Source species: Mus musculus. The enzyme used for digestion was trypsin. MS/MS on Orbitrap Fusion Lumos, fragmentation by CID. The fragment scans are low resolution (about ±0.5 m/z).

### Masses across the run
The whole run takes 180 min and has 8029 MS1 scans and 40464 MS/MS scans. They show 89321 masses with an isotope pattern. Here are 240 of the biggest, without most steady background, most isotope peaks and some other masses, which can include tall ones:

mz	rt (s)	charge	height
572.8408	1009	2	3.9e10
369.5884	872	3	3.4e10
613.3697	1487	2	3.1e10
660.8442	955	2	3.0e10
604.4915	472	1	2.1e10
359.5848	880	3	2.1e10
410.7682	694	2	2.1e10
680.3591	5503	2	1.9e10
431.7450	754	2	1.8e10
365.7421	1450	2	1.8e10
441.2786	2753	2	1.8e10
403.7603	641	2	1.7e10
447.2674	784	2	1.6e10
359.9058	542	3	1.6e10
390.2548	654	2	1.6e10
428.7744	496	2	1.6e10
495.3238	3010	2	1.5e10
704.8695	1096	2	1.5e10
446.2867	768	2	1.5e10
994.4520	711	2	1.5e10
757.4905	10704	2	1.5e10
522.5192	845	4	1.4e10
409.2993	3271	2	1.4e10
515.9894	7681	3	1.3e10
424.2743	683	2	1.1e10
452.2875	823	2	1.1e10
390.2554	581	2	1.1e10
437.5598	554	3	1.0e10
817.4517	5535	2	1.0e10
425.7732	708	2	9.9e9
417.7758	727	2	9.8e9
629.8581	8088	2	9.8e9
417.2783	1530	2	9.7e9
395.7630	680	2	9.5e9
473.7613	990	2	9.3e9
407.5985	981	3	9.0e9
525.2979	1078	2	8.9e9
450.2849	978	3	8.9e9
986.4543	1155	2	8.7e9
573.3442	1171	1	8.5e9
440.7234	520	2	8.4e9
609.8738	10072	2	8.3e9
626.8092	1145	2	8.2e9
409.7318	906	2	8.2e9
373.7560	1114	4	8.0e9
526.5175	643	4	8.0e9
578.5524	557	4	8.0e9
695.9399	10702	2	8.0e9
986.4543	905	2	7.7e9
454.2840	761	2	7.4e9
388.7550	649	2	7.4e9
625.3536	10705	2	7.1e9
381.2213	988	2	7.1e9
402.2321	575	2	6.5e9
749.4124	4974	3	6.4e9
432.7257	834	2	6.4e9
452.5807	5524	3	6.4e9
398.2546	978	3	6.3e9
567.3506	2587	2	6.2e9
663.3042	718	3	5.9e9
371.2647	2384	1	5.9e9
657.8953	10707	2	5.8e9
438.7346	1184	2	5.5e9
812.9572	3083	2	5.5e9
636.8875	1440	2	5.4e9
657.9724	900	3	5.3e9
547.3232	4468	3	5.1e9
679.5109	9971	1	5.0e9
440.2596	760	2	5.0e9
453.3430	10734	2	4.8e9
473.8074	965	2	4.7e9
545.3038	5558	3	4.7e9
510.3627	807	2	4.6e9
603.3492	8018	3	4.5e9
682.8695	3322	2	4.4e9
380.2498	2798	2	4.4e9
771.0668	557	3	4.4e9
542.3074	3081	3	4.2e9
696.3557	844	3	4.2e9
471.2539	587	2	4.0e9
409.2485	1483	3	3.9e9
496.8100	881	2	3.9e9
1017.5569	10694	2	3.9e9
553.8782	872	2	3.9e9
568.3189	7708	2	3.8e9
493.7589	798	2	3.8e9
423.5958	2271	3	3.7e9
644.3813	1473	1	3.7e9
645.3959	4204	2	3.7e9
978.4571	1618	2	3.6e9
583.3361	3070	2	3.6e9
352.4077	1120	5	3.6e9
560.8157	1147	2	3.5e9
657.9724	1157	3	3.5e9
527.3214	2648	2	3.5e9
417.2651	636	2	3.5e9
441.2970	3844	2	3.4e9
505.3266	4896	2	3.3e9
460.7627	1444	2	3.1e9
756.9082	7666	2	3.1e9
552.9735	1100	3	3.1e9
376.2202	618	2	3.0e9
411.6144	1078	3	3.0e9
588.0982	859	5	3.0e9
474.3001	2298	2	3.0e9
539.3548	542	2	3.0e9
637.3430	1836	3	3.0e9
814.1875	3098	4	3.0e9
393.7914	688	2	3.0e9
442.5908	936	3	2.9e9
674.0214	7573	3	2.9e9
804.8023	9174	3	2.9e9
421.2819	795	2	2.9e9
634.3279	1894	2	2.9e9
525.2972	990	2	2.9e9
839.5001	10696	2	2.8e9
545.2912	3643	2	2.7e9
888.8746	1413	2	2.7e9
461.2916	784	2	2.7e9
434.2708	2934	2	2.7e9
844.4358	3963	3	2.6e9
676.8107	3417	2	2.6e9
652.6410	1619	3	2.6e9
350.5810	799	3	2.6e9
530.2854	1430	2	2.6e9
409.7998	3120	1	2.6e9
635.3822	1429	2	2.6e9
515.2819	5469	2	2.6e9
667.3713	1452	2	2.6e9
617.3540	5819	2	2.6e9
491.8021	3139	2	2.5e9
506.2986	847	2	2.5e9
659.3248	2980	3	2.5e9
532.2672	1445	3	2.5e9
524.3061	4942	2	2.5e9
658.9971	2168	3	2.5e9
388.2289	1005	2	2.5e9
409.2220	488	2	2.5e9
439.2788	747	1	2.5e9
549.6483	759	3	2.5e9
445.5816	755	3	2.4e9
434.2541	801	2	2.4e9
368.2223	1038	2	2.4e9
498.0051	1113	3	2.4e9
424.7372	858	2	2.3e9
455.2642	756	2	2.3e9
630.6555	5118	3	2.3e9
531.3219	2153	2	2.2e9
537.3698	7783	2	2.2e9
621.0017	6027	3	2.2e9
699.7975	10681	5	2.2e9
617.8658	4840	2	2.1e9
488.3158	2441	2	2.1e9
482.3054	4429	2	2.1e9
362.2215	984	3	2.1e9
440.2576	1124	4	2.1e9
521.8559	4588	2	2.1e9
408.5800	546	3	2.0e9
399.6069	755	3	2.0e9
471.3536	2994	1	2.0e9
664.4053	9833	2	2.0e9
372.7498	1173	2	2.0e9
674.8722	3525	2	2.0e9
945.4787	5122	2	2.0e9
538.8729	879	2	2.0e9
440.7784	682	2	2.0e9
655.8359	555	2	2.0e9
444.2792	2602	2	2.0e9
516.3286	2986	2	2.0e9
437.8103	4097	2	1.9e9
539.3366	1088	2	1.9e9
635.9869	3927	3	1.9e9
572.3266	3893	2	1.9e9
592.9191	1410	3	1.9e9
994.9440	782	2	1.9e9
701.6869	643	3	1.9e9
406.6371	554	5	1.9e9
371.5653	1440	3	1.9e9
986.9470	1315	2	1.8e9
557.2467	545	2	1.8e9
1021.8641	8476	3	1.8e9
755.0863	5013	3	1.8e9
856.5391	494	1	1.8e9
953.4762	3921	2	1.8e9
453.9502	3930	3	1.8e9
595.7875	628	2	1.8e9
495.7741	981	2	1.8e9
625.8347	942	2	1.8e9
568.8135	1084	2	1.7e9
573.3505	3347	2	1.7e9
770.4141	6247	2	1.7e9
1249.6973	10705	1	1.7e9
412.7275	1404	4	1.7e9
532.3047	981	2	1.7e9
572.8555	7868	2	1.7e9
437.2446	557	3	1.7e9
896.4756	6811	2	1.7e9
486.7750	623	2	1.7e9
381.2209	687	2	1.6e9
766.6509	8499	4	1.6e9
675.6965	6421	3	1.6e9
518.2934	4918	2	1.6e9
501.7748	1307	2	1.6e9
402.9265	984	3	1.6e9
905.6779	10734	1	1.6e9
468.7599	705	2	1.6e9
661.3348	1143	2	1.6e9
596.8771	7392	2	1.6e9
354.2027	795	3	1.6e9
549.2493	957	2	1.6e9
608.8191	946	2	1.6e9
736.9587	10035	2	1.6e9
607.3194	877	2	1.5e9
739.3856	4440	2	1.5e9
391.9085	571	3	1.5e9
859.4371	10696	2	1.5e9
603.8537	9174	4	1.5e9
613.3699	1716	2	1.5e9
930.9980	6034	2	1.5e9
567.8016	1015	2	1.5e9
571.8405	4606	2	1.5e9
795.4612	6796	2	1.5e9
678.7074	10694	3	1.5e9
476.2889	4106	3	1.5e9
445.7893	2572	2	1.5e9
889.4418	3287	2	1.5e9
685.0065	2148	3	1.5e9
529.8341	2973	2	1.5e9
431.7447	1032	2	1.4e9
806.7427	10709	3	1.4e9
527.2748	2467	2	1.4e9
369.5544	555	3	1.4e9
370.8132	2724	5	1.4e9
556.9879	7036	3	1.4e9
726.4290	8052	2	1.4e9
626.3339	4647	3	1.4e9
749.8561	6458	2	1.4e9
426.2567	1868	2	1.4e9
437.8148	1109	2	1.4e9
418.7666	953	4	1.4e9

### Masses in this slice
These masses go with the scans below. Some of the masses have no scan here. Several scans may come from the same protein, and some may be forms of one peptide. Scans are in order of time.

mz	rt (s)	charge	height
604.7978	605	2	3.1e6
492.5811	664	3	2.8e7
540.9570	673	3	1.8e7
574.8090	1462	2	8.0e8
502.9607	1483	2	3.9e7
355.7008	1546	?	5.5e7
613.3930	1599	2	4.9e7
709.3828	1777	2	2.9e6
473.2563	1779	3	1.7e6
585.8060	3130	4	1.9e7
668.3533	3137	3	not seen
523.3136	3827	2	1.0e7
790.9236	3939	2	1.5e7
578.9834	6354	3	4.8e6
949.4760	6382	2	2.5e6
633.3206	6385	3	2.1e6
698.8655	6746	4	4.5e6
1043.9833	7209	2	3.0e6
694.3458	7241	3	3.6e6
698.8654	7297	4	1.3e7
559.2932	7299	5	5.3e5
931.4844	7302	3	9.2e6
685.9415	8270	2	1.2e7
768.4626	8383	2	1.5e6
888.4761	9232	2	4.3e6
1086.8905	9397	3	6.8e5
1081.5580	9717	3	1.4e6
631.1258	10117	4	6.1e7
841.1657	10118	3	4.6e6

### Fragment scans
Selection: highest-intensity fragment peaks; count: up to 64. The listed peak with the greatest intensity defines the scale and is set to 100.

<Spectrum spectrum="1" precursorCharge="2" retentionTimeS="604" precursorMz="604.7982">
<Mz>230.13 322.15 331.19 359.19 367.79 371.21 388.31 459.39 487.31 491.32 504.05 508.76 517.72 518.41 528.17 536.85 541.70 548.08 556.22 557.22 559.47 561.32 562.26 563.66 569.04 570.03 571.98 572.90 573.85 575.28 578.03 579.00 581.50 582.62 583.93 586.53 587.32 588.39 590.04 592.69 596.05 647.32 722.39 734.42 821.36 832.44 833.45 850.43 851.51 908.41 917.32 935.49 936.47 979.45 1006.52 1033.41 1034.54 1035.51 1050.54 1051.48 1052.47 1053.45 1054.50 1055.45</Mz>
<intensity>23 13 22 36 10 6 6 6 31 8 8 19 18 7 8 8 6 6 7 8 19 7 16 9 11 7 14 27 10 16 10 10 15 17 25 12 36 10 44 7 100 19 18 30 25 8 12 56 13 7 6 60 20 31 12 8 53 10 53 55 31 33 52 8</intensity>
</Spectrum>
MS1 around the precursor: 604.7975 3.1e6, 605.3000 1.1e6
Matched peaks:
m/z 388.31: y3+ +NVR
m/z 562.26: y5+ +SS
m/z 722.39: y6+ +C(cam)
m/z 850.43: y7+ +Q
m/z 359.19: b1+ +(tmt)-E
m/z 487.31: b2+ +Q
m/z 647.32: b3+ +C(cam)
m/z 734.42: b4+ +S
m/z 821.36: b5+ +S
m/z 935.49: b6+ +N
m/z 1034.54: b7+ +V
m/z 371.21: y3-NH3+
m/z 832.44: y7-H2O+
m/z 917.32: b6-H2O+
m/z 331.19: a1+
m/z 459.39: a2+
m/z 1006.52: a7+
m/z 596.05: precursor-H2O++
m/z 851.51: y7+ M+1
m/z 936.47: b6+ M+1
m/z 1035.51: b7+ M+1
Best match: (tmt)-EQC(cam)SSNVR, 99%

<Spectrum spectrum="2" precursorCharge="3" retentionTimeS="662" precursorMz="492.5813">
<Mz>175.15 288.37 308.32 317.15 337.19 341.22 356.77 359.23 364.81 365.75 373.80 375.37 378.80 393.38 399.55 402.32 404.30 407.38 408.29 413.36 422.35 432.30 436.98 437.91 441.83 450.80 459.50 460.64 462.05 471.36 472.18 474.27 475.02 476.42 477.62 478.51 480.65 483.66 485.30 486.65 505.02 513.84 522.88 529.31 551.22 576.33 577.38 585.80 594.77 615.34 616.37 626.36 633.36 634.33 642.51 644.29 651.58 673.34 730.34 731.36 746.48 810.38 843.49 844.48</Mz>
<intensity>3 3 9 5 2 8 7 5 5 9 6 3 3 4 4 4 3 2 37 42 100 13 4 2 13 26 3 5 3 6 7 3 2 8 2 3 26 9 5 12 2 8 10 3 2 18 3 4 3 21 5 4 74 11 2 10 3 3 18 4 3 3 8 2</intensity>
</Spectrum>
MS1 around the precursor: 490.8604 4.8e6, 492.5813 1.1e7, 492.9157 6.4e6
Matched peaks:
m/z 175.15: y1+ +R
m/z 576.33: y5+
m/z 633.36: y6+ +G
m/z 317.15: y6++
m/z 746.48: y7+ +L
m/z 373.80: y7++
m/z 402.32: y8++ +G
m/z 359.23: b1+ +(tmt)-E
m/z 673.34: b4+ +QEG
m/z 730.34: b5+ +G
m/z 843.49: b6+ +L
m/z 422.35: b6++
m/z 450.80: b7++ +G
m/z 308.32: y6-H2O++
m/z 413.36: b6-H2O++
m/z 441.83: b7-H2O++
m/z 577.38: y5+ M+1
m/z 634.33: y6+ M+1
m/z 731.36: b5+ M+1
m/z 844.48: b6+ M+1
Best match: (tmt)-EQEGGLGSENAR, 98%

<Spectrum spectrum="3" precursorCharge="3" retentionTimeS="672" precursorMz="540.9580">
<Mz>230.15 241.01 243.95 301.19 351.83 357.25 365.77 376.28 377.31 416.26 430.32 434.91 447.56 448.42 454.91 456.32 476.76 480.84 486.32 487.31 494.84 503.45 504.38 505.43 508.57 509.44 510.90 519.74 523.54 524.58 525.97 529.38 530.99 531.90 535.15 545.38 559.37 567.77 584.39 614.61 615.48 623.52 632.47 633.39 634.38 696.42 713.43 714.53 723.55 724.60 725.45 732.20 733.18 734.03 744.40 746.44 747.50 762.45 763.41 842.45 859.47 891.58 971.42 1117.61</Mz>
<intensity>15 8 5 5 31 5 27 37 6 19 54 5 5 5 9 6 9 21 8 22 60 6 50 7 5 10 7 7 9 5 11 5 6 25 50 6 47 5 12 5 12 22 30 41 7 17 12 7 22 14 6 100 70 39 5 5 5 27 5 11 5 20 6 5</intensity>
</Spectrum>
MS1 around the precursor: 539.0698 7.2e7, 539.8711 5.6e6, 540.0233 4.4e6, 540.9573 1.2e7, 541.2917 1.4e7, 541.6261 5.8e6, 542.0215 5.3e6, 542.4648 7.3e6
Matched peaks:
m/z 376.28: y1+ +K(tmt)
m/z 504.38: y2+ +Q
m/z 633.39: y3+ +E
m/z 762.45: y4+ +E
m/z 891.58: y5+ +E
m/z 510.90: y6++ +E
m/z 301.19: b3++ +(tmt)-RSQ
m/z 365.77: b4++ +E
m/z 859.47: b5+ +E
m/z 430.32: b5++
m/z 494.84: b6++ +E
m/z 1117.61: b7+ +E
m/z 559.37: b7++
m/z 623.52: b8++ +Q
m/z 487.31: y2-NH3+
m/z 615.48: y3-H2O+
m/z 744.40: y4-H2O+
m/z 456.32: b2-NH3+
m/z 584.39: b3-NH3+
m/z 713.43: b4-NH3+
m/z 842.45: b5-NH3+
m/z 535.15: precursor-H2O+++
m/z 377.31: y1+ M+1
m/z 505.43: y2+ M+1
m/z 634.38: y3+ M+1
m/z 714.53: b4-NH3+ M+1
m/z 763.41: y4+ M+1
Best match: (tmt)-RSQEEEEQK(tmt), 99%

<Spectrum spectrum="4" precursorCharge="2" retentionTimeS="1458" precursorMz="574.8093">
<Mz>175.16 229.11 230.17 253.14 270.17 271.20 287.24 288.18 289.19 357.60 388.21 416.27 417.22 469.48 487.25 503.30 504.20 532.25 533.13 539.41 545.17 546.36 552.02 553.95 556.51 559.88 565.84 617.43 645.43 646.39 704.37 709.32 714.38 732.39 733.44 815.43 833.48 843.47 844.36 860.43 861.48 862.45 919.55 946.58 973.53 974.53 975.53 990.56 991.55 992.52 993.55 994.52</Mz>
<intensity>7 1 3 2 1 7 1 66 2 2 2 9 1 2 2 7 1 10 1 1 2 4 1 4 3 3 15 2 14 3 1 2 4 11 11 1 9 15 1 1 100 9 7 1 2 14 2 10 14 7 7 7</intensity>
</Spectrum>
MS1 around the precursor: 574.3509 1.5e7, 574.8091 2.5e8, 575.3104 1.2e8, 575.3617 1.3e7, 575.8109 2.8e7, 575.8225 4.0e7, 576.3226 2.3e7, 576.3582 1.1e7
Matched peaks:
m/z 175.16: y1+ +R
m/z 288.18: y2+ +I
m/z 733.44: y7+
m/z 862.45: y8+ +E
m/z 416.27: b2+ +(tmt)-GE
m/z 503.30: b3+ +S
m/z 645.43: b5+ +AA
m/z 732.39: b6+ +S
m/z 861.48: b7+ +E
m/z 974.53: b8+ +I
m/z 271.20: y2-NH3+
m/z 714.38: b6-H2O+
m/z 843.47: b7-H2O+
m/z 388.21: a2+
m/z 546.36: a4+
m/z 833.48: a7+
m/z 565.84: precursor-H2O++
m/z 504.20: b3+ M+1
m/z 975.53: b8+ M+1
Best match: (tmt)-GESAASEIR, 99%

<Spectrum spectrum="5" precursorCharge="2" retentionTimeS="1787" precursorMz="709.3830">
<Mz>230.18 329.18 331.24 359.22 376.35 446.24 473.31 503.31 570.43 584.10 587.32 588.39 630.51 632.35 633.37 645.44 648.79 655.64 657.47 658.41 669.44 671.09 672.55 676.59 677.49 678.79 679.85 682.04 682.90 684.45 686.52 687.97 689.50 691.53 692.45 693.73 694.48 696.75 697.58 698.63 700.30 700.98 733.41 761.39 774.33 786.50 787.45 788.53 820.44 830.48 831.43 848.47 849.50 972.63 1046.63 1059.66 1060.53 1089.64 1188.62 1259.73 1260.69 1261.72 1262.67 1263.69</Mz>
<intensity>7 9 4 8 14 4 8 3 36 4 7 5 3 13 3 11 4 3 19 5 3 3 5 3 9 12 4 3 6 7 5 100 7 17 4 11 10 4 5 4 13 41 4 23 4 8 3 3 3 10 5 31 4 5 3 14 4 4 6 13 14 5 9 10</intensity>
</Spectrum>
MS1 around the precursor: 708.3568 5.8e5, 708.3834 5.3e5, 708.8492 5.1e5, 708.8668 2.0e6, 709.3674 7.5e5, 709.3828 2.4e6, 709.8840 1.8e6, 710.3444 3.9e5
Matched peaks:
m/z 376.35: y1+ +K(tmt)
m/z 473.31: y2+ +P
m/z 570.43: y3+ +P
m/z 657.47: y4+ +S
m/z 329.18: y4++
m/z 786.50: y5+ +E
m/z 972.63: y7+ +GE
m/z 1059.66: y8+ +S
m/z 359.22: b1+ +(tmt)-E
m/z 446.24: b2+ +S
m/z 503.31: b3+ +G
m/z 632.35: b4+ +E
m/z 761.39: b5+ +E
m/z 848.47: b6+ +S
m/z 830.48: b6-H2O+
m/z 331.24: a1+
m/z 733.41: a5+
m/z 820.44: a6+
m/z 700.30: precursor-H2O++
m/z 633.37: b4+ M+1
m/z 658.41: y4+ M+1
m/z 787.45: y5+ M+1
m/z 831.43: b6-H2O+ M+1
m/z 849.50: b6+ M+1
m/z 1060.53: y8+ M+1
Best match: (tmt)-ESGEESPPK(tmt), 99%

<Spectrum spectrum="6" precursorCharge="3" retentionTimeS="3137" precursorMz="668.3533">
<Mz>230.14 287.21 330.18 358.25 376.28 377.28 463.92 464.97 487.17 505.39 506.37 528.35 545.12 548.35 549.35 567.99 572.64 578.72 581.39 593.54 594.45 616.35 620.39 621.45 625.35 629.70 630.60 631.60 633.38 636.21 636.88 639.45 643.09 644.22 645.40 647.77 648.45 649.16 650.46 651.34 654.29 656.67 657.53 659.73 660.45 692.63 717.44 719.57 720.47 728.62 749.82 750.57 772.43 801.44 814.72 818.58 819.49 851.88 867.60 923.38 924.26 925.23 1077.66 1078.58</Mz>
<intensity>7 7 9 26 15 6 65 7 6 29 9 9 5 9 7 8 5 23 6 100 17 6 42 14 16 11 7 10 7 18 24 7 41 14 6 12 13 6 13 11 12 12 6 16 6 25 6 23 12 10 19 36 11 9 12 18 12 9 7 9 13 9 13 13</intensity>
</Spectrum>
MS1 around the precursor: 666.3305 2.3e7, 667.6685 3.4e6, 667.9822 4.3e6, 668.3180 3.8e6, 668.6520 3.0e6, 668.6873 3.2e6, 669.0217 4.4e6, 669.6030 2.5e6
Matched peaks:
m/z 376.28: y1+ +K(tmt)
m/z 505.39: y2+ +E
m/z 620.39: y3+ +D
m/z 719.57: y4+ +V
m/z 818.58: y5+ +V
m/z 1077.66: y8+ +SGD
m/z 851.88: y14++
m/z 463.92: b7++
m/z 593.54: b10++ +SGD
m/z 643.09: b11++ +V
m/z 692.63: b12++ +V
m/z 749.82: b13++ +D
m/z 814.72: b14++ +E
m/z 625.35: b4-H2O+
m/z 506.37: y2+ M+1
m/z 621.45: y3+ M+1
m/z 720.47: y4+ M+1
m/z 819.49: y5+ M+1
Best match: (tmt)-ARGEAPDSGDVVDEK(tmt), 99%

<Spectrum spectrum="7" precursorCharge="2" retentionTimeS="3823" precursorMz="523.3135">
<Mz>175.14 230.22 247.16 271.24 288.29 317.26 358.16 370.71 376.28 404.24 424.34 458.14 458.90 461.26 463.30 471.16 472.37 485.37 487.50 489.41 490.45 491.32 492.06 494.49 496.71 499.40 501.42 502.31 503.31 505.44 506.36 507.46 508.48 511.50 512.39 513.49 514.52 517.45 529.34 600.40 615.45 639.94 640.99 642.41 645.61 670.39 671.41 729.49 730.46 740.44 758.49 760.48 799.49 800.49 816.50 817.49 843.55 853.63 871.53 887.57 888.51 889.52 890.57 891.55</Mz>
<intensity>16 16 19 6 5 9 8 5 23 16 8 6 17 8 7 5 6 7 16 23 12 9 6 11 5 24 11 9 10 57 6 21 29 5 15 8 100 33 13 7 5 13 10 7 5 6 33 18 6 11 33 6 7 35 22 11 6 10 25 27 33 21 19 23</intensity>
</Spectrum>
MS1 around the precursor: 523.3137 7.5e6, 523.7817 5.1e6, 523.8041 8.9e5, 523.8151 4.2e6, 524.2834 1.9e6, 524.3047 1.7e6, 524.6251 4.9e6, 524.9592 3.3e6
Matched peaks:
m/z 175.14: y1+ +R
m/z 288.29: y2+ +L
m/z 529.34: y5+ +PGS
m/z 642.41: y6+ +L
m/z 729.49: y7+ +S
m/z 317.26: b1+ +(tmt)-S
m/z 404.24: b2+ +S
m/z 517.45: b3+ +L
m/z 671.41: b5+ +PG
m/z 758.49: b6+ +S
m/z 871.53: b7+ +L
m/z 271.24: y2-NH3+
m/z 499.40: b3-H2O+
m/z 740.44: b6-H2O+
m/z 376.28: a2+
m/z 489.41: a3+
m/z 843.55: a7+
m/z 514.52: precursor-H2O++
Best match: (tmt)-SSLPGSLR, 95%

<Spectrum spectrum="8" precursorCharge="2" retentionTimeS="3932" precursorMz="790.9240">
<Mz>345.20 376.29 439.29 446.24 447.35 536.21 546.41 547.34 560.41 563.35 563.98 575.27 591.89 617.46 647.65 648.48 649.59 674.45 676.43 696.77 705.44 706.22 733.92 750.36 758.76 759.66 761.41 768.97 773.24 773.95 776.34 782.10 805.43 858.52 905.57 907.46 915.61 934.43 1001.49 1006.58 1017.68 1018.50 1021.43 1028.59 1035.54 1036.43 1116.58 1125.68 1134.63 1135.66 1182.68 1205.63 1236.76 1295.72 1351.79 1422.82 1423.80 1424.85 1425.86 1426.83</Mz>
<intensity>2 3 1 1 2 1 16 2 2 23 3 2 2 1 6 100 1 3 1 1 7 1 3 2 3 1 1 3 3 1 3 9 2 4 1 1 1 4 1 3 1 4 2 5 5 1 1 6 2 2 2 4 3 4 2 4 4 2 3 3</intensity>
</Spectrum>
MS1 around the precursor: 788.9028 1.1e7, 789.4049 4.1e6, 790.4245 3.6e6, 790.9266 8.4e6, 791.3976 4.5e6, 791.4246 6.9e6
Matched peaks:
m/z 376.29: y1+ +K(tmt)
m/z 447.35: y2+ +A
m/z 560.41: y3+ +L
m/z 647.65: y4+ +S
m/z 1006.58: y7+ +TEE
m/z 1236.76: y9+ +TE
m/z 575.27: b3+ +(tmt)-N(deam)TE
m/z 805.43: b5+ +TE
m/z 934.43: b6+ +E
m/z 1021.43: b7+ +S
m/z 1205.63: b9+ +LA
m/z 648.48: a4+
m/z 782.10: precursor-H2O++
Best match: (tmt)-N(deam)TETEESLAK(tmt), 99%

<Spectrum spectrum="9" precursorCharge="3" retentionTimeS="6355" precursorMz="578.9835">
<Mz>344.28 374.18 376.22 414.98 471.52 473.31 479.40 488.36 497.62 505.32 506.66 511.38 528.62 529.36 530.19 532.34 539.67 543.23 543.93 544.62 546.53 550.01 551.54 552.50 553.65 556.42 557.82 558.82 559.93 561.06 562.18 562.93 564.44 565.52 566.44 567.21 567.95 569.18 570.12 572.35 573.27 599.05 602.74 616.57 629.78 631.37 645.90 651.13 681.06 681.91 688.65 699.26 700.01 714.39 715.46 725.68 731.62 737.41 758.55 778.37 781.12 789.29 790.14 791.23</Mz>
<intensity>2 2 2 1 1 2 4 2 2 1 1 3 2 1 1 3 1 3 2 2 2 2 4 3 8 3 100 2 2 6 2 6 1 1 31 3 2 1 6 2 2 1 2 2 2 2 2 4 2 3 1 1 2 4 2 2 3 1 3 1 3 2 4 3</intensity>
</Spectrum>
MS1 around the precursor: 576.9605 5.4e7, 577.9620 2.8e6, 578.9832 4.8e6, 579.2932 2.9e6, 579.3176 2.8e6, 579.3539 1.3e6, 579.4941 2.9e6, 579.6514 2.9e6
Matched peaks:
m/z 532.34: y5+
m/z 566.44: y10-H2O++
Best match: (tmt)-LRSELEM(ox)VSGNVR, 98%

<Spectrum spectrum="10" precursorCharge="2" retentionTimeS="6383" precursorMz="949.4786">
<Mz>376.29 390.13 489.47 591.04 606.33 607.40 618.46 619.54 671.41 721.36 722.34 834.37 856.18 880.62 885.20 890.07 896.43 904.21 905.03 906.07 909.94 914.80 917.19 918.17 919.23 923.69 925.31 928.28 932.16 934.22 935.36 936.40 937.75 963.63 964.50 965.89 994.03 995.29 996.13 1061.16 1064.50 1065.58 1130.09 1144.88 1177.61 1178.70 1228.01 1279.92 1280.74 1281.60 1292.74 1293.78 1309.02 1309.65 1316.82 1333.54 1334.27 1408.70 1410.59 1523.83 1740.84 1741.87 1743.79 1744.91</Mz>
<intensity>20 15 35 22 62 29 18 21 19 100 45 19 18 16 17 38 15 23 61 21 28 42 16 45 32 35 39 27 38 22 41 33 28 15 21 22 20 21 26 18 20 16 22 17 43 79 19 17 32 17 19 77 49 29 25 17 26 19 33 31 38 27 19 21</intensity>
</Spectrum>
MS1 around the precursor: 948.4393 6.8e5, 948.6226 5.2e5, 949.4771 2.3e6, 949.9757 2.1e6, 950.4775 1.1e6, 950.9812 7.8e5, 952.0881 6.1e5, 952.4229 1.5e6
Matched peaks:
m/z 376.29: y1+ +K(tmt)
m/z 489.47: y2+ +L
m/z 618.46: y3+ +E
m/z 935.36: y6+ +STE
m/z 1064.50: y7+ +E
m/z 1177.61: y8+ +L
m/z 1292.74: y9+ +D
m/z 390.13: b1+ +(tmt)-C(cam)
m/z 606.33: b3+ +TD
m/z 721.36: b4+ +D
m/z 834.37: b5+ +L
m/z 963.63: b6+ +E
m/z 1280.74: b9+ +STE
m/z 607.40: b3+ M+1
m/z 722.34: b4+ M+1
m/z 1065.58: y7+ M+1
m/z 1281.60: b9+ M+1
Best match: (tmt)-C(cam)TDDLESTEELK(tmt), 99%

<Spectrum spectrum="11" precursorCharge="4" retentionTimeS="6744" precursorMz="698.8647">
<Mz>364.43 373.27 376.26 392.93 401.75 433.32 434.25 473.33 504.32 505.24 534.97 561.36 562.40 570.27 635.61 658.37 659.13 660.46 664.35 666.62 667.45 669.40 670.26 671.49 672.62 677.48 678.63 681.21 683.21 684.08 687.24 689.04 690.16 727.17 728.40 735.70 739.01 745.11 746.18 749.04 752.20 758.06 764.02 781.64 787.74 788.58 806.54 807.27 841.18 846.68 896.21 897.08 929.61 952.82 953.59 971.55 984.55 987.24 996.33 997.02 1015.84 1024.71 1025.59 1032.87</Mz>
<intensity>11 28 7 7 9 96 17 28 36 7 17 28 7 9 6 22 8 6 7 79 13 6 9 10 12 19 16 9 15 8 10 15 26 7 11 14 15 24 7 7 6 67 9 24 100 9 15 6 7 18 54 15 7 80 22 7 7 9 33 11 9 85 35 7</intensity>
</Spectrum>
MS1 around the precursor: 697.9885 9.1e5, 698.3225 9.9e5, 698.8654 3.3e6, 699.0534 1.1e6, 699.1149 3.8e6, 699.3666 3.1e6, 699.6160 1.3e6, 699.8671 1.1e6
Matched peaks:
m/z 376.26: y1+ +K(tmt)
m/z 433.32: y2+ +G
m/z 504.32: y3+ +A
m/z 561.36: y4+ +G
m/z 401.75: y7++ +GPS
m/z 670.26: b13++
m/z 846.68: b16++ +RPV
m/z 896.21: b17++ +V
m/z 952.82: b18++ +L
m/z 996.33: b19++ +S
m/z 1024.71: b20++ +G
m/z 806.54: b25+++
m/z 728.40: y6-NH3+
m/z 984.55: y9-H2O+
m/z 681.21: b6-H2O+
m/z 787.74: b24+++ or b15-H2O++
m/z 434.25: y2+ M+1
m/z 505.24: y3+ M+1
Best match: (ac)-M(ox)EAATHQVGMAGPRPVVLSGPSGAGK(tmt), 50%; alternatively (ac)-MEAATHQVGM(ox)AGPRPVVLSGPSGAGK(tmt), 40%
The fragments leave the site open.

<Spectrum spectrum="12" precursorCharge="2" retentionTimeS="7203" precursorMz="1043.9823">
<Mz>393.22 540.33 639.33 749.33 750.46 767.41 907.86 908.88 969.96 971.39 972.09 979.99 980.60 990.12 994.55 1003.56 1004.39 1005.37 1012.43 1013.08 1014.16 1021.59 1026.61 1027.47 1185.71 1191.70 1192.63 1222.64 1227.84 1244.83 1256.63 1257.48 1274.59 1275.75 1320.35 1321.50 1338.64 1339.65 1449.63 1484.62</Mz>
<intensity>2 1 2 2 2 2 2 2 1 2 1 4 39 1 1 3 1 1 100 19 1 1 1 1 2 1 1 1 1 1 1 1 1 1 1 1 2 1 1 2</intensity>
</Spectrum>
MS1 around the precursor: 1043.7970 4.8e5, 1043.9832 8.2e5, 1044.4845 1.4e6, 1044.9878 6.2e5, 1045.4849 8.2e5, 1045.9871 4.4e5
Matched peaks:
m/z 971.39: b6+
Best match: (tmt)-YFVQGM(ox)GYM(ox)PSASMTR, 90%

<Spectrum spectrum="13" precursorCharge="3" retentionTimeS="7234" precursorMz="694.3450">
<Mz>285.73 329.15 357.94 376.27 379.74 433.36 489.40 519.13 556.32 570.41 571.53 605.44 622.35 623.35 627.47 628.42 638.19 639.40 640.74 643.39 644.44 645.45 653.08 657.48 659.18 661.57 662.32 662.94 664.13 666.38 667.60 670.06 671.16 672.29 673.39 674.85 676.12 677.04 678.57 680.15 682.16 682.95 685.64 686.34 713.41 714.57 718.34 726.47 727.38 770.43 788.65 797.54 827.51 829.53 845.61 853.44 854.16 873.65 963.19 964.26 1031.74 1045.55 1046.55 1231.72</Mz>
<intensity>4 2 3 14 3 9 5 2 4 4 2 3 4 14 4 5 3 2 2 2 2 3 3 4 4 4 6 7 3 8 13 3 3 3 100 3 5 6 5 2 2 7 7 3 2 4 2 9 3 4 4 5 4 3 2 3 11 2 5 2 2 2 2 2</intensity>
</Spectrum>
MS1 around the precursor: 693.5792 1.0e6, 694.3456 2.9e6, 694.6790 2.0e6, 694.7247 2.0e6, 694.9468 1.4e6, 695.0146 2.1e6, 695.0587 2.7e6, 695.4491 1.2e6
Matched peaks:
m/z 376.27: y1+ +K(tmt)
m/z 433.36: y2+ +G
m/z 570.41: y3+ +H
m/z 623.35: b3+ +(tmt)-MVY
m/z 770.43: b4+ +M(ox)
m/z 1045.55: b6+ +FQ
m/z 853.44: b12++
Best match: (tmt)-MVYM(ox)FQYDSTHGK(tmt), 45%; alternatively (tmt)-M(ox)VYMFQYDSTHGK(tmt), 45%
The fragments leave the site open.

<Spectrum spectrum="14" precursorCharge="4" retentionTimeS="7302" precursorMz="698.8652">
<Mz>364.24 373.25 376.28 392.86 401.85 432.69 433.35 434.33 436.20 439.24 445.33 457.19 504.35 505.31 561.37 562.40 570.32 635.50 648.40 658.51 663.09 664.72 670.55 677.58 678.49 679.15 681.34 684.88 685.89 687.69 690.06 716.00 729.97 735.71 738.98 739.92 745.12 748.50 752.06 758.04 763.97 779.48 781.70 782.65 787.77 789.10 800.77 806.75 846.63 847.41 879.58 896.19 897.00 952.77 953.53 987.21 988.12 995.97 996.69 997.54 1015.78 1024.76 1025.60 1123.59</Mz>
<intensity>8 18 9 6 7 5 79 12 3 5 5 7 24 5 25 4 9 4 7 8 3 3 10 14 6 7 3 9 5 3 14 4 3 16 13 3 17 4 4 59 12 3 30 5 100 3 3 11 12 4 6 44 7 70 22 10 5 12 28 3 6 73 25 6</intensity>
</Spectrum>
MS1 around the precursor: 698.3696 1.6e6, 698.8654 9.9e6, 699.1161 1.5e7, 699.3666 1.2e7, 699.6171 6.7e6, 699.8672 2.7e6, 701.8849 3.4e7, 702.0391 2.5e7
Matched peaks:
m/z 376.28: y1+ +K(tmt)
m/z 433.35: y2+ +G
m/z 504.35: y3+ +A
m/z 561.37: y4+ +G
m/z 648.40: y5+ +S
m/z 373.25: y6++ +P
m/z 670.55: b13++
m/z 748.50: b14++ +R
m/z 846.63: b16++ +PV
m/z 896.19: b17++ +V
m/z 952.77: b18++ +L
m/z 995.97: b19++ +S
m/z 1024.76: b20++ +G
m/z 763.97: b23+++ +PSG
m/z 806.75: b25+++ +AG
m/z 681.34: b6-H2O+
m/z 987.21: b19-H2O++
m/z 787.77: b24+++ or b15-H2O++
m/z 434.33: y2+ M+1
m/z 505.31: y3+ M+1
Best match: (ac)-M(ox)EAATHQVGMAGPRPVVLSGPSGAGK(tmt), 90%; alternatively (ac)-MEAATHQVGM(ox)AGPRPVVLSGPSGAGK(tmt), 5%
The fragments leave the site open.

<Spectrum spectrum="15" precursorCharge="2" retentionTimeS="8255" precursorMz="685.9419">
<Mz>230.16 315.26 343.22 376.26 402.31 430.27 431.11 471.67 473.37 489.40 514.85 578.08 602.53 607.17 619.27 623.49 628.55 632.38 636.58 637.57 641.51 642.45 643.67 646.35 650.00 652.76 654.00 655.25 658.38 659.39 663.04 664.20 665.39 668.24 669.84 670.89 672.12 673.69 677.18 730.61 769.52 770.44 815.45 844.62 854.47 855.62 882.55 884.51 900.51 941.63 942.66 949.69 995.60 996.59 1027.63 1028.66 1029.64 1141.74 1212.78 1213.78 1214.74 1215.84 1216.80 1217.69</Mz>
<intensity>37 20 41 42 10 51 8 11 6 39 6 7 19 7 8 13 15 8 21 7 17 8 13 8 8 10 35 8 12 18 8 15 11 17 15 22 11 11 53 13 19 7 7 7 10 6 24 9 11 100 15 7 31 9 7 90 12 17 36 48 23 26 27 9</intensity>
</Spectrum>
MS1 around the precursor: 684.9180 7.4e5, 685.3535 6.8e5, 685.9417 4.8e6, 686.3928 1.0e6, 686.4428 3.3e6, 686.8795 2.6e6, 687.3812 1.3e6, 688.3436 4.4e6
Matched peaks:
m/z 376.26: y1+ +K(tmt)
m/z 489.40: y2+ +L
m/z 602.53: y3+ +I
m/z 730.61: y4+ +Q
m/z 844.62: y5+ +N
m/z 941.63: y6+ +P
m/z 1028.66: y7+ +S
m/z 514.85: y7++
m/z 343.22: b1+ +(tmt)-L
m/z 430.27: b2+ +S
m/z 641.51: b4+ +PN
m/z 769.52: b5+ +Q
m/z 882.55: b6+ +I
m/z 995.60: b7+ +L
m/z 623.49: b4-H2O+
m/z 315.26: a1+
m/z 402.31: a2+
m/z 677.18: precursor-H2O++
m/z 431.11: b2+ M+1
m/z 642.45: b4+ M+1
m/z 770.44: b5+ M+1
m/z 942.66: y6+ M+1
m/z 996.59: b7+ M+1
m/z 1029.64: y7+ M+1
Best match: (tmt)-LSPNQILK(tmt), 99%

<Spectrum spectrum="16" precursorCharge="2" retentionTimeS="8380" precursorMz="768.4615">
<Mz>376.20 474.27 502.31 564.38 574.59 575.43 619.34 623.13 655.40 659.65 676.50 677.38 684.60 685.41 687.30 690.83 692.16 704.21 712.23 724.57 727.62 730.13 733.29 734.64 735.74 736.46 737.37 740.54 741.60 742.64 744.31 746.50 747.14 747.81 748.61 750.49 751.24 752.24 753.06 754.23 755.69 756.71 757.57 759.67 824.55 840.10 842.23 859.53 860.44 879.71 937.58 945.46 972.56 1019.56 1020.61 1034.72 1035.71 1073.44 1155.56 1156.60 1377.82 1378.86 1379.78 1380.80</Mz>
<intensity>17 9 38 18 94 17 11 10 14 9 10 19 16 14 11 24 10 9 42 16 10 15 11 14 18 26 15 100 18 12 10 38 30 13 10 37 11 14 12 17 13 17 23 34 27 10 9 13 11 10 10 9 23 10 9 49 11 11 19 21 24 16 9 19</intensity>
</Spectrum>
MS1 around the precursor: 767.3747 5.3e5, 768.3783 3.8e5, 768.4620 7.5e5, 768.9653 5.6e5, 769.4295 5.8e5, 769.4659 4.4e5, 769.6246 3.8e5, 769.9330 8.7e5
Matched peaks:
m/z 376.20: y1+ +K(tmt)
m/z 564.38: y3+ +TS
m/z 677.38: y4+ +L
m/z 824.55: y5+ +F
m/z 937.58: y6+ +I
m/z 1034.72: y7+ +P
m/z 502.31: b3+ +(tmt)-TGN
m/z 712.23: b5+ +PI
m/z 859.53: b6+ +F
m/z 972.56: b7+ +L
m/z 1073.44: b8+ +T
m/z 474.27: a3+
m/z 759.67: precursor-H2O++
m/z 1035.71: y7+ M+1
Best match: (tmt)-TGNPIFLTSK(tmt), 99%

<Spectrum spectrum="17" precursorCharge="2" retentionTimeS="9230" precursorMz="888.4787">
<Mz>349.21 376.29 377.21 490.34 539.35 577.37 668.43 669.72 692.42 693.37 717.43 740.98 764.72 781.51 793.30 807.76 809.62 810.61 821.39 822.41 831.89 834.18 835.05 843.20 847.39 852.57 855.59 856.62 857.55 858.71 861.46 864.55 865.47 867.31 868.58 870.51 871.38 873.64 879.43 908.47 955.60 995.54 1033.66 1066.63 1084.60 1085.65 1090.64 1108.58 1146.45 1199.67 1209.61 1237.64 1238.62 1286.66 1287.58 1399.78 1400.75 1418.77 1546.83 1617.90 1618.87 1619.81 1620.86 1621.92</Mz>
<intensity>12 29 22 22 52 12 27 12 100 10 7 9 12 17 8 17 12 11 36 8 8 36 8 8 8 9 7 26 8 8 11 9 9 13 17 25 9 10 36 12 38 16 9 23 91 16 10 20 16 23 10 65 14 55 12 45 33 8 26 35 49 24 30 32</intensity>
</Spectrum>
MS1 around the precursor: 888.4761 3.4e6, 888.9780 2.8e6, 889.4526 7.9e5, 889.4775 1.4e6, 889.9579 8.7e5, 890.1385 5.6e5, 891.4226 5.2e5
Matched peaks:
m/z 376.29: y1+ +K(tmt)
m/z 539.35: y2+ +Y
m/z 668.43: y3+ +E
m/z 781.51: y4+ +L
m/z 868.58: y5+ +S
m/z 955.60: y6+ +S
m/z 1084.60: y7+ +E
m/z 1199.67: y8+ +D
m/z 1286.66: y9+ +S
m/z 1399.78: y10+ +L
m/z 377.21: b1+ +(tmt)-F
m/z 490.34: b2+ +L
m/z 577.37: b3+ +S
m/z 692.42: b4+ +D
m/z 821.39: b5+ +E
m/z 908.47: b6+ +S
m/z 995.54: b7+ +S
m/z 1108.58: b8+ +L
m/z 1237.64: b9+ +E
m/z 1066.63: y7-H2O+
m/z 1090.64: b8-H2O+
m/z 349.21: a1+
m/z 1209.61: a9+
m/z 879.43: precursor-H2O++
m/z 693.37: b4+ M+1
m/z 822.41: b5+ M+1
m/z 1085.65: y7+ M+1
m/z 1238.62: b9+ M+1
m/z 1287.58: y9+ M+1
Best match: (tmt)-FLSDESSLEYK(tmt), 99%

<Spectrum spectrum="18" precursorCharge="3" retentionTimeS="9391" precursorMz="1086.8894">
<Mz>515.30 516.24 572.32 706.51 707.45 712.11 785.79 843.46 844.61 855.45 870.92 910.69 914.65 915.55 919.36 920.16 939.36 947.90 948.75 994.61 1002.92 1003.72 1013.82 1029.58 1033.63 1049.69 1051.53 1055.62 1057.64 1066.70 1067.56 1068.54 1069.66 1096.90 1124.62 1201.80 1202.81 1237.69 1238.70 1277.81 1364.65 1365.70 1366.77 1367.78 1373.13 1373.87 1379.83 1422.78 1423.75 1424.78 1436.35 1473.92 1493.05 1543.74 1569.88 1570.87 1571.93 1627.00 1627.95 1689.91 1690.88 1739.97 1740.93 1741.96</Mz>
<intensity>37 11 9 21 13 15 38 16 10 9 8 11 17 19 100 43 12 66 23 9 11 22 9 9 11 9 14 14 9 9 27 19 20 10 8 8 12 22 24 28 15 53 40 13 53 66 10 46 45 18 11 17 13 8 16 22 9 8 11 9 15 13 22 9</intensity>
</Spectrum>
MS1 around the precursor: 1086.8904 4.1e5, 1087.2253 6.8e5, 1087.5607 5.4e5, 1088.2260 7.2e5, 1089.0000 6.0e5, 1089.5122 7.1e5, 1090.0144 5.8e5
Matched peaks:
m/z 706.51: y6+
m/z 843.46: y7+ +H
m/z 914.65: y8+ +A
m/z 1201.80: y11+ +TSV
m/z 1569.88: y15+
m/z 785.79: y15++
m/z 1627.00: y16+ +G
m/z 1739.97: y17+ +P(ox)
m/z 919.36: y18++ +P
m/z 947.90: y19++ +G
m/z 1096.90: y22++ +GLQ
m/z 1202.81: y24++ +PD
m/z 1373.13: y28++
m/z 915.55: y28+++
m/z 515.30: b3+ +(tmt)-GLD
m/z 572.32: b4+ +G
m/z 855.45: b7+ +P(ox)P(ox)G
m/z 1067.56: b9+ +PD
m/z 1124.62: b10+ +G
m/z 1237.69: b11+ +L
m/z 1365.70: b12+ +Q
m/z 1422.78: b13+ +G
m/z 1689.91: b16+ +PP(ox)G
m/z 1029.58: b20++
m/z 516.24: b3+ M+1
m/z 844.61: y7+ M+1
m/z 1068.54: b9+ M+1
m/z 1366.77: b12+ M+1
m/z 1423.75: b13+ M+1
Best match: (tmt)-GLDGP(ox)P(ox)GPDGLQGPP(ox)GPP(ox)GTTSVAHGFLITR, 60%; alternatively (tmt)-GLDGPP(ox)GP(ox)DGLQGPP(ox)GPP(ox)GTTSVAHGFLITR, 10%
The fragments leave the site open.

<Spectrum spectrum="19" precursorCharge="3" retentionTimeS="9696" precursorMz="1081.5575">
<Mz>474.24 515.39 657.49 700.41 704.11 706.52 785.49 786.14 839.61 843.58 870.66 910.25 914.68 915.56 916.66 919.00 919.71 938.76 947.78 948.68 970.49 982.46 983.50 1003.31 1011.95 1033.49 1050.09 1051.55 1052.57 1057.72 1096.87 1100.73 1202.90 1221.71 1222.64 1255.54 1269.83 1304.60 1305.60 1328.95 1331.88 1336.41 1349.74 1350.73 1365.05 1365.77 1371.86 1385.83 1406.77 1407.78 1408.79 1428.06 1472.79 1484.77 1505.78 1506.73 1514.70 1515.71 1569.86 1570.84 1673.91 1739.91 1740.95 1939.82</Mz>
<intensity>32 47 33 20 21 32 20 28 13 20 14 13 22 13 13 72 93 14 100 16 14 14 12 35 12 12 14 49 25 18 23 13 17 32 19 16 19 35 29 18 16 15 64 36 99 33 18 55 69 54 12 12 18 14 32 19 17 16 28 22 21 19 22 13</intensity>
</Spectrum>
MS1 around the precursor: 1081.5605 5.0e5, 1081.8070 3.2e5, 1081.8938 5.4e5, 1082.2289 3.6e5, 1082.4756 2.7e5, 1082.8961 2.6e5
Matched peaks:
m/z 706.52: y6+
m/z 843.58: y7+ +H
m/z 914.68: y8+ +A
m/z 1100.73: y10+ +SV
m/z 1472.79: y14+
m/z 1569.86: y15+ +P
m/z 785.49: y15++
m/z 1739.91: y17+ +P(ox)G
m/z 870.66: y17++
m/z 919.00: y18++ +P
m/z 947.78: y19++ +G
m/z 1011.95: y20++ +Q
m/z 1096.87: y22++ +GL
m/z 1202.90: y24++ +PD
m/z 1336.41: y27++ +PP(ox)G
m/z 1365.05: y28++ +G
m/z 515.39: b3+ +(tmt)-GLD
m/z 839.61: b7+
m/z 1051.55: b9+ +PD
m/z 1221.71: b11+ +GL
m/z 1349.74: b12+ +Q
m/z 1406.77: b13+ +G
m/z 704.11: b13++
m/z 1673.91: b16+ +PP(ox)G
m/z 1428.06: b28++
m/z 938.76: y19-H2O++
m/z 1033.49: b9-H2O+
m/z 910.25: y18-H2O++ or y28+++
m/z 915.56: y8+ M+1
m/z 1052.57: b9+ M+1
m/z 1222.64: b11+ M+1
m/z 1350.73: b12+ M+1
m/z 1407.78: b13+ M+1
m/z 1570.84: y15+ M+1
m/z 1740.95: y17+ M+1
Best match: (tmt)-GLDGPP(ox)GPDGLQGPP(ox)GPP(ox)GTTSVAHGFLITR, 35%

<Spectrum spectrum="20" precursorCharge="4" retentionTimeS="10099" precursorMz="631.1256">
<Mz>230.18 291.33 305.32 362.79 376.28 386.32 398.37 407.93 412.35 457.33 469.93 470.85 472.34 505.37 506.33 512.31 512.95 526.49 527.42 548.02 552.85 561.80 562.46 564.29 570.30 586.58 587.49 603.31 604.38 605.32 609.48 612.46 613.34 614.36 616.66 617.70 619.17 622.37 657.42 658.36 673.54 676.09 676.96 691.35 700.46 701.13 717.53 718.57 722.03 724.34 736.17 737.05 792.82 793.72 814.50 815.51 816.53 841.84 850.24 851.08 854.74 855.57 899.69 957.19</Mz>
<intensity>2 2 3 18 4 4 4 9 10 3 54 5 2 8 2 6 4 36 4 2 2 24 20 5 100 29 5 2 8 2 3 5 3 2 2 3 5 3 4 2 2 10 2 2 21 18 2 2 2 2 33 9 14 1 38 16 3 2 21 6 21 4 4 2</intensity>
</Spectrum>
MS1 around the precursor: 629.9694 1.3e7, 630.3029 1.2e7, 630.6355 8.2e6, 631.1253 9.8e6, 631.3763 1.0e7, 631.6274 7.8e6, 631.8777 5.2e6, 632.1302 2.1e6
Matched peaks:
m/z 376.28: y1+ +K(tmt)
m/z 505.37: y2+ +E
m/z 604.38: y3+ +V
m/z 814.50: y5+ +PL
m/z 407.93: y5++
m/z 586.58: y6++ +K(tmt)
m/z 736.17: y9++ +AEV
m/z 792.82: y10++ +L
m/z 850.24: y11++ +D
m/z 899.69: y12++ +V
m/z 957.19: y13++ +D
m/z 472.34: b2+ +(tmt)-EL
m/z 609.48: b3+ +H
m/z 362.79: b4++ +D
m/z 412.35: b5++ +V
m/z 469.93: b6++ +D
m/z 526.49: b7++ +L
m/z 561.80: b8++ +A
m/z 676.09: b10++ +EV
m/z 854.74: b11++ +K(tmt)
m/z 570.30: b11+++
m/z 700.46: y8++ or y4-NH3+
m/z 506.33: y2+ M+1
m/z 605.32: y3+ M+1
m/z 815.51: y5+ M+1
Best match: (tmt)-ELHDVDLAEVK(tmt)PLVEK(tmt), 99%

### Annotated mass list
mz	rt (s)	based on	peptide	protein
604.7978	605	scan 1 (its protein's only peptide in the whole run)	(tmt)-EQC(cam)SSNVR	Fbxo40 (rests on one peptide)
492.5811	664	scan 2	(tmt)-EQEGGLGSENAR	Cfdp1
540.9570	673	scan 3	(tmt)-RSQEEEEQK(tmt)	Chd2
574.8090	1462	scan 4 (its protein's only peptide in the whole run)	(tmt)-GESAASEIR	Rdh12 (rests on one peptide)
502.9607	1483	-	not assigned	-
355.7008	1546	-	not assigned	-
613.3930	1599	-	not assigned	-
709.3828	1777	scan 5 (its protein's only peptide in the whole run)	(tmt)-ESGEESPPK(tmt)	Sarg (rests on one peptide)
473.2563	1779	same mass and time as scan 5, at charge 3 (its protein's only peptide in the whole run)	(tmt)-ESGEESPPK(tmt)	Sarg (rests on one peptide)
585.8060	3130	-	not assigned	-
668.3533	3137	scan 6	(tmt)-ARGEAPDSGDVVDEK(tmt)	Uncharacterized protein C6orf132 homolog (Q91Z58)
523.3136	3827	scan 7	(tmt)-SSLPGSLR	Uncharacterized protein C6orf132 homolog (Q91Z58)
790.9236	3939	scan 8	(tmt)-N(deam)TETEESLAK(tmt)	Guk1
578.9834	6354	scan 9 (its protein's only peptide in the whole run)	(tmt)-LRSELEM(ox)VSGNVR	Tom1 (rests on one peptide)
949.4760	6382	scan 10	(tmt)-C(cam)TDDLESTEELK(tmt)	Rp1
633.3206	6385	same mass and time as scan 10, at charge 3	(tmt)-C(cam)TDDLESTEELK(tmt)	Rp1
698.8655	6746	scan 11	(ac)-M(ox)EAATHQVGMAGPRPVVLSGPSGAGK(tmt) (site uncertain)	Guk1
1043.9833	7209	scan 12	(tmt)-YFVQGM(ox)GYM(ox)PSASMTR	Ndrg1
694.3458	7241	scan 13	(tmt)-MVYM(ox)FQYDSTHGK(tmt) (site uncertain)	Gapdh
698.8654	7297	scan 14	(ac)-M(ox)EAATHQVGMAGPRPVVLSGPSGAGK(tmt) (site uncertain)	Guk1
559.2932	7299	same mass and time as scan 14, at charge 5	(ac)-M(ox)EAATHQVGMAGPRPVVLSGPSGAGK(tmt) (site uncertain)	Guk1
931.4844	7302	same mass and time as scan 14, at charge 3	(ac)-M(ox)EAATHQVGMAGPRPVVLSGPSGAGK(tmt) (site uncertain)	Guk1
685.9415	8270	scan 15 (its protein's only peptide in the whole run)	(tmt)-LSPNQILK(tmt)	Atp5po (rests on one peptide)
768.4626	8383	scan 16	(tmt)-TGNPIFLTSK(tmt)	Il36g
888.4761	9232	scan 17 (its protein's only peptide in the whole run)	(tmt)-FLSDESSLEYK(tmt)	Sugp2 (rests on one peptide)
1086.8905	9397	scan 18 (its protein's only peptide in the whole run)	(tmt)-GLDGP(ox)P(ox)GPDGLQGPP(ox)GPP(ox)GTTSVAHGFLITR (uncertain)	Col4a5, if the peptide is right (rests on one peptide)
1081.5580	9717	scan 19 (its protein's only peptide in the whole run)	(tmt)-GLDGPP(ox)GPDGLQGPP(ox)GPP(ox)GTTSVAHGFLITR (only a guess)	Col4a5, if the peptide is right (rests on one peptide)
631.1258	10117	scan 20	(tmt)-ELHDVDLAEVK(tmt)PLVEK(tmt)	Ndrg1
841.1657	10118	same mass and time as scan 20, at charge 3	(tmt)-ELHDVDLAEVK(tmt)PLVEK(tmt)	Ndrg1

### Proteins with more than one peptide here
- Scans 6 and 7: 2 peptides of Uncharacterized protein C6orf132 homolog (Q91Z58). These scans cover residues 803-817 and 875-882 of its 1206 residues.
- Scans 8, 11 and 14: 2 peptides of Guanylate kinase (Guk1, E9Q7K1). These scans cover residues 1-26 and 147-156 of its 207 residues.
- Scans 12 and 20: 2 peptides of Protein NDRG1 (Ndrg1, Q62433). These scans cover residues 4-19 and 307-322 of its 394 residues.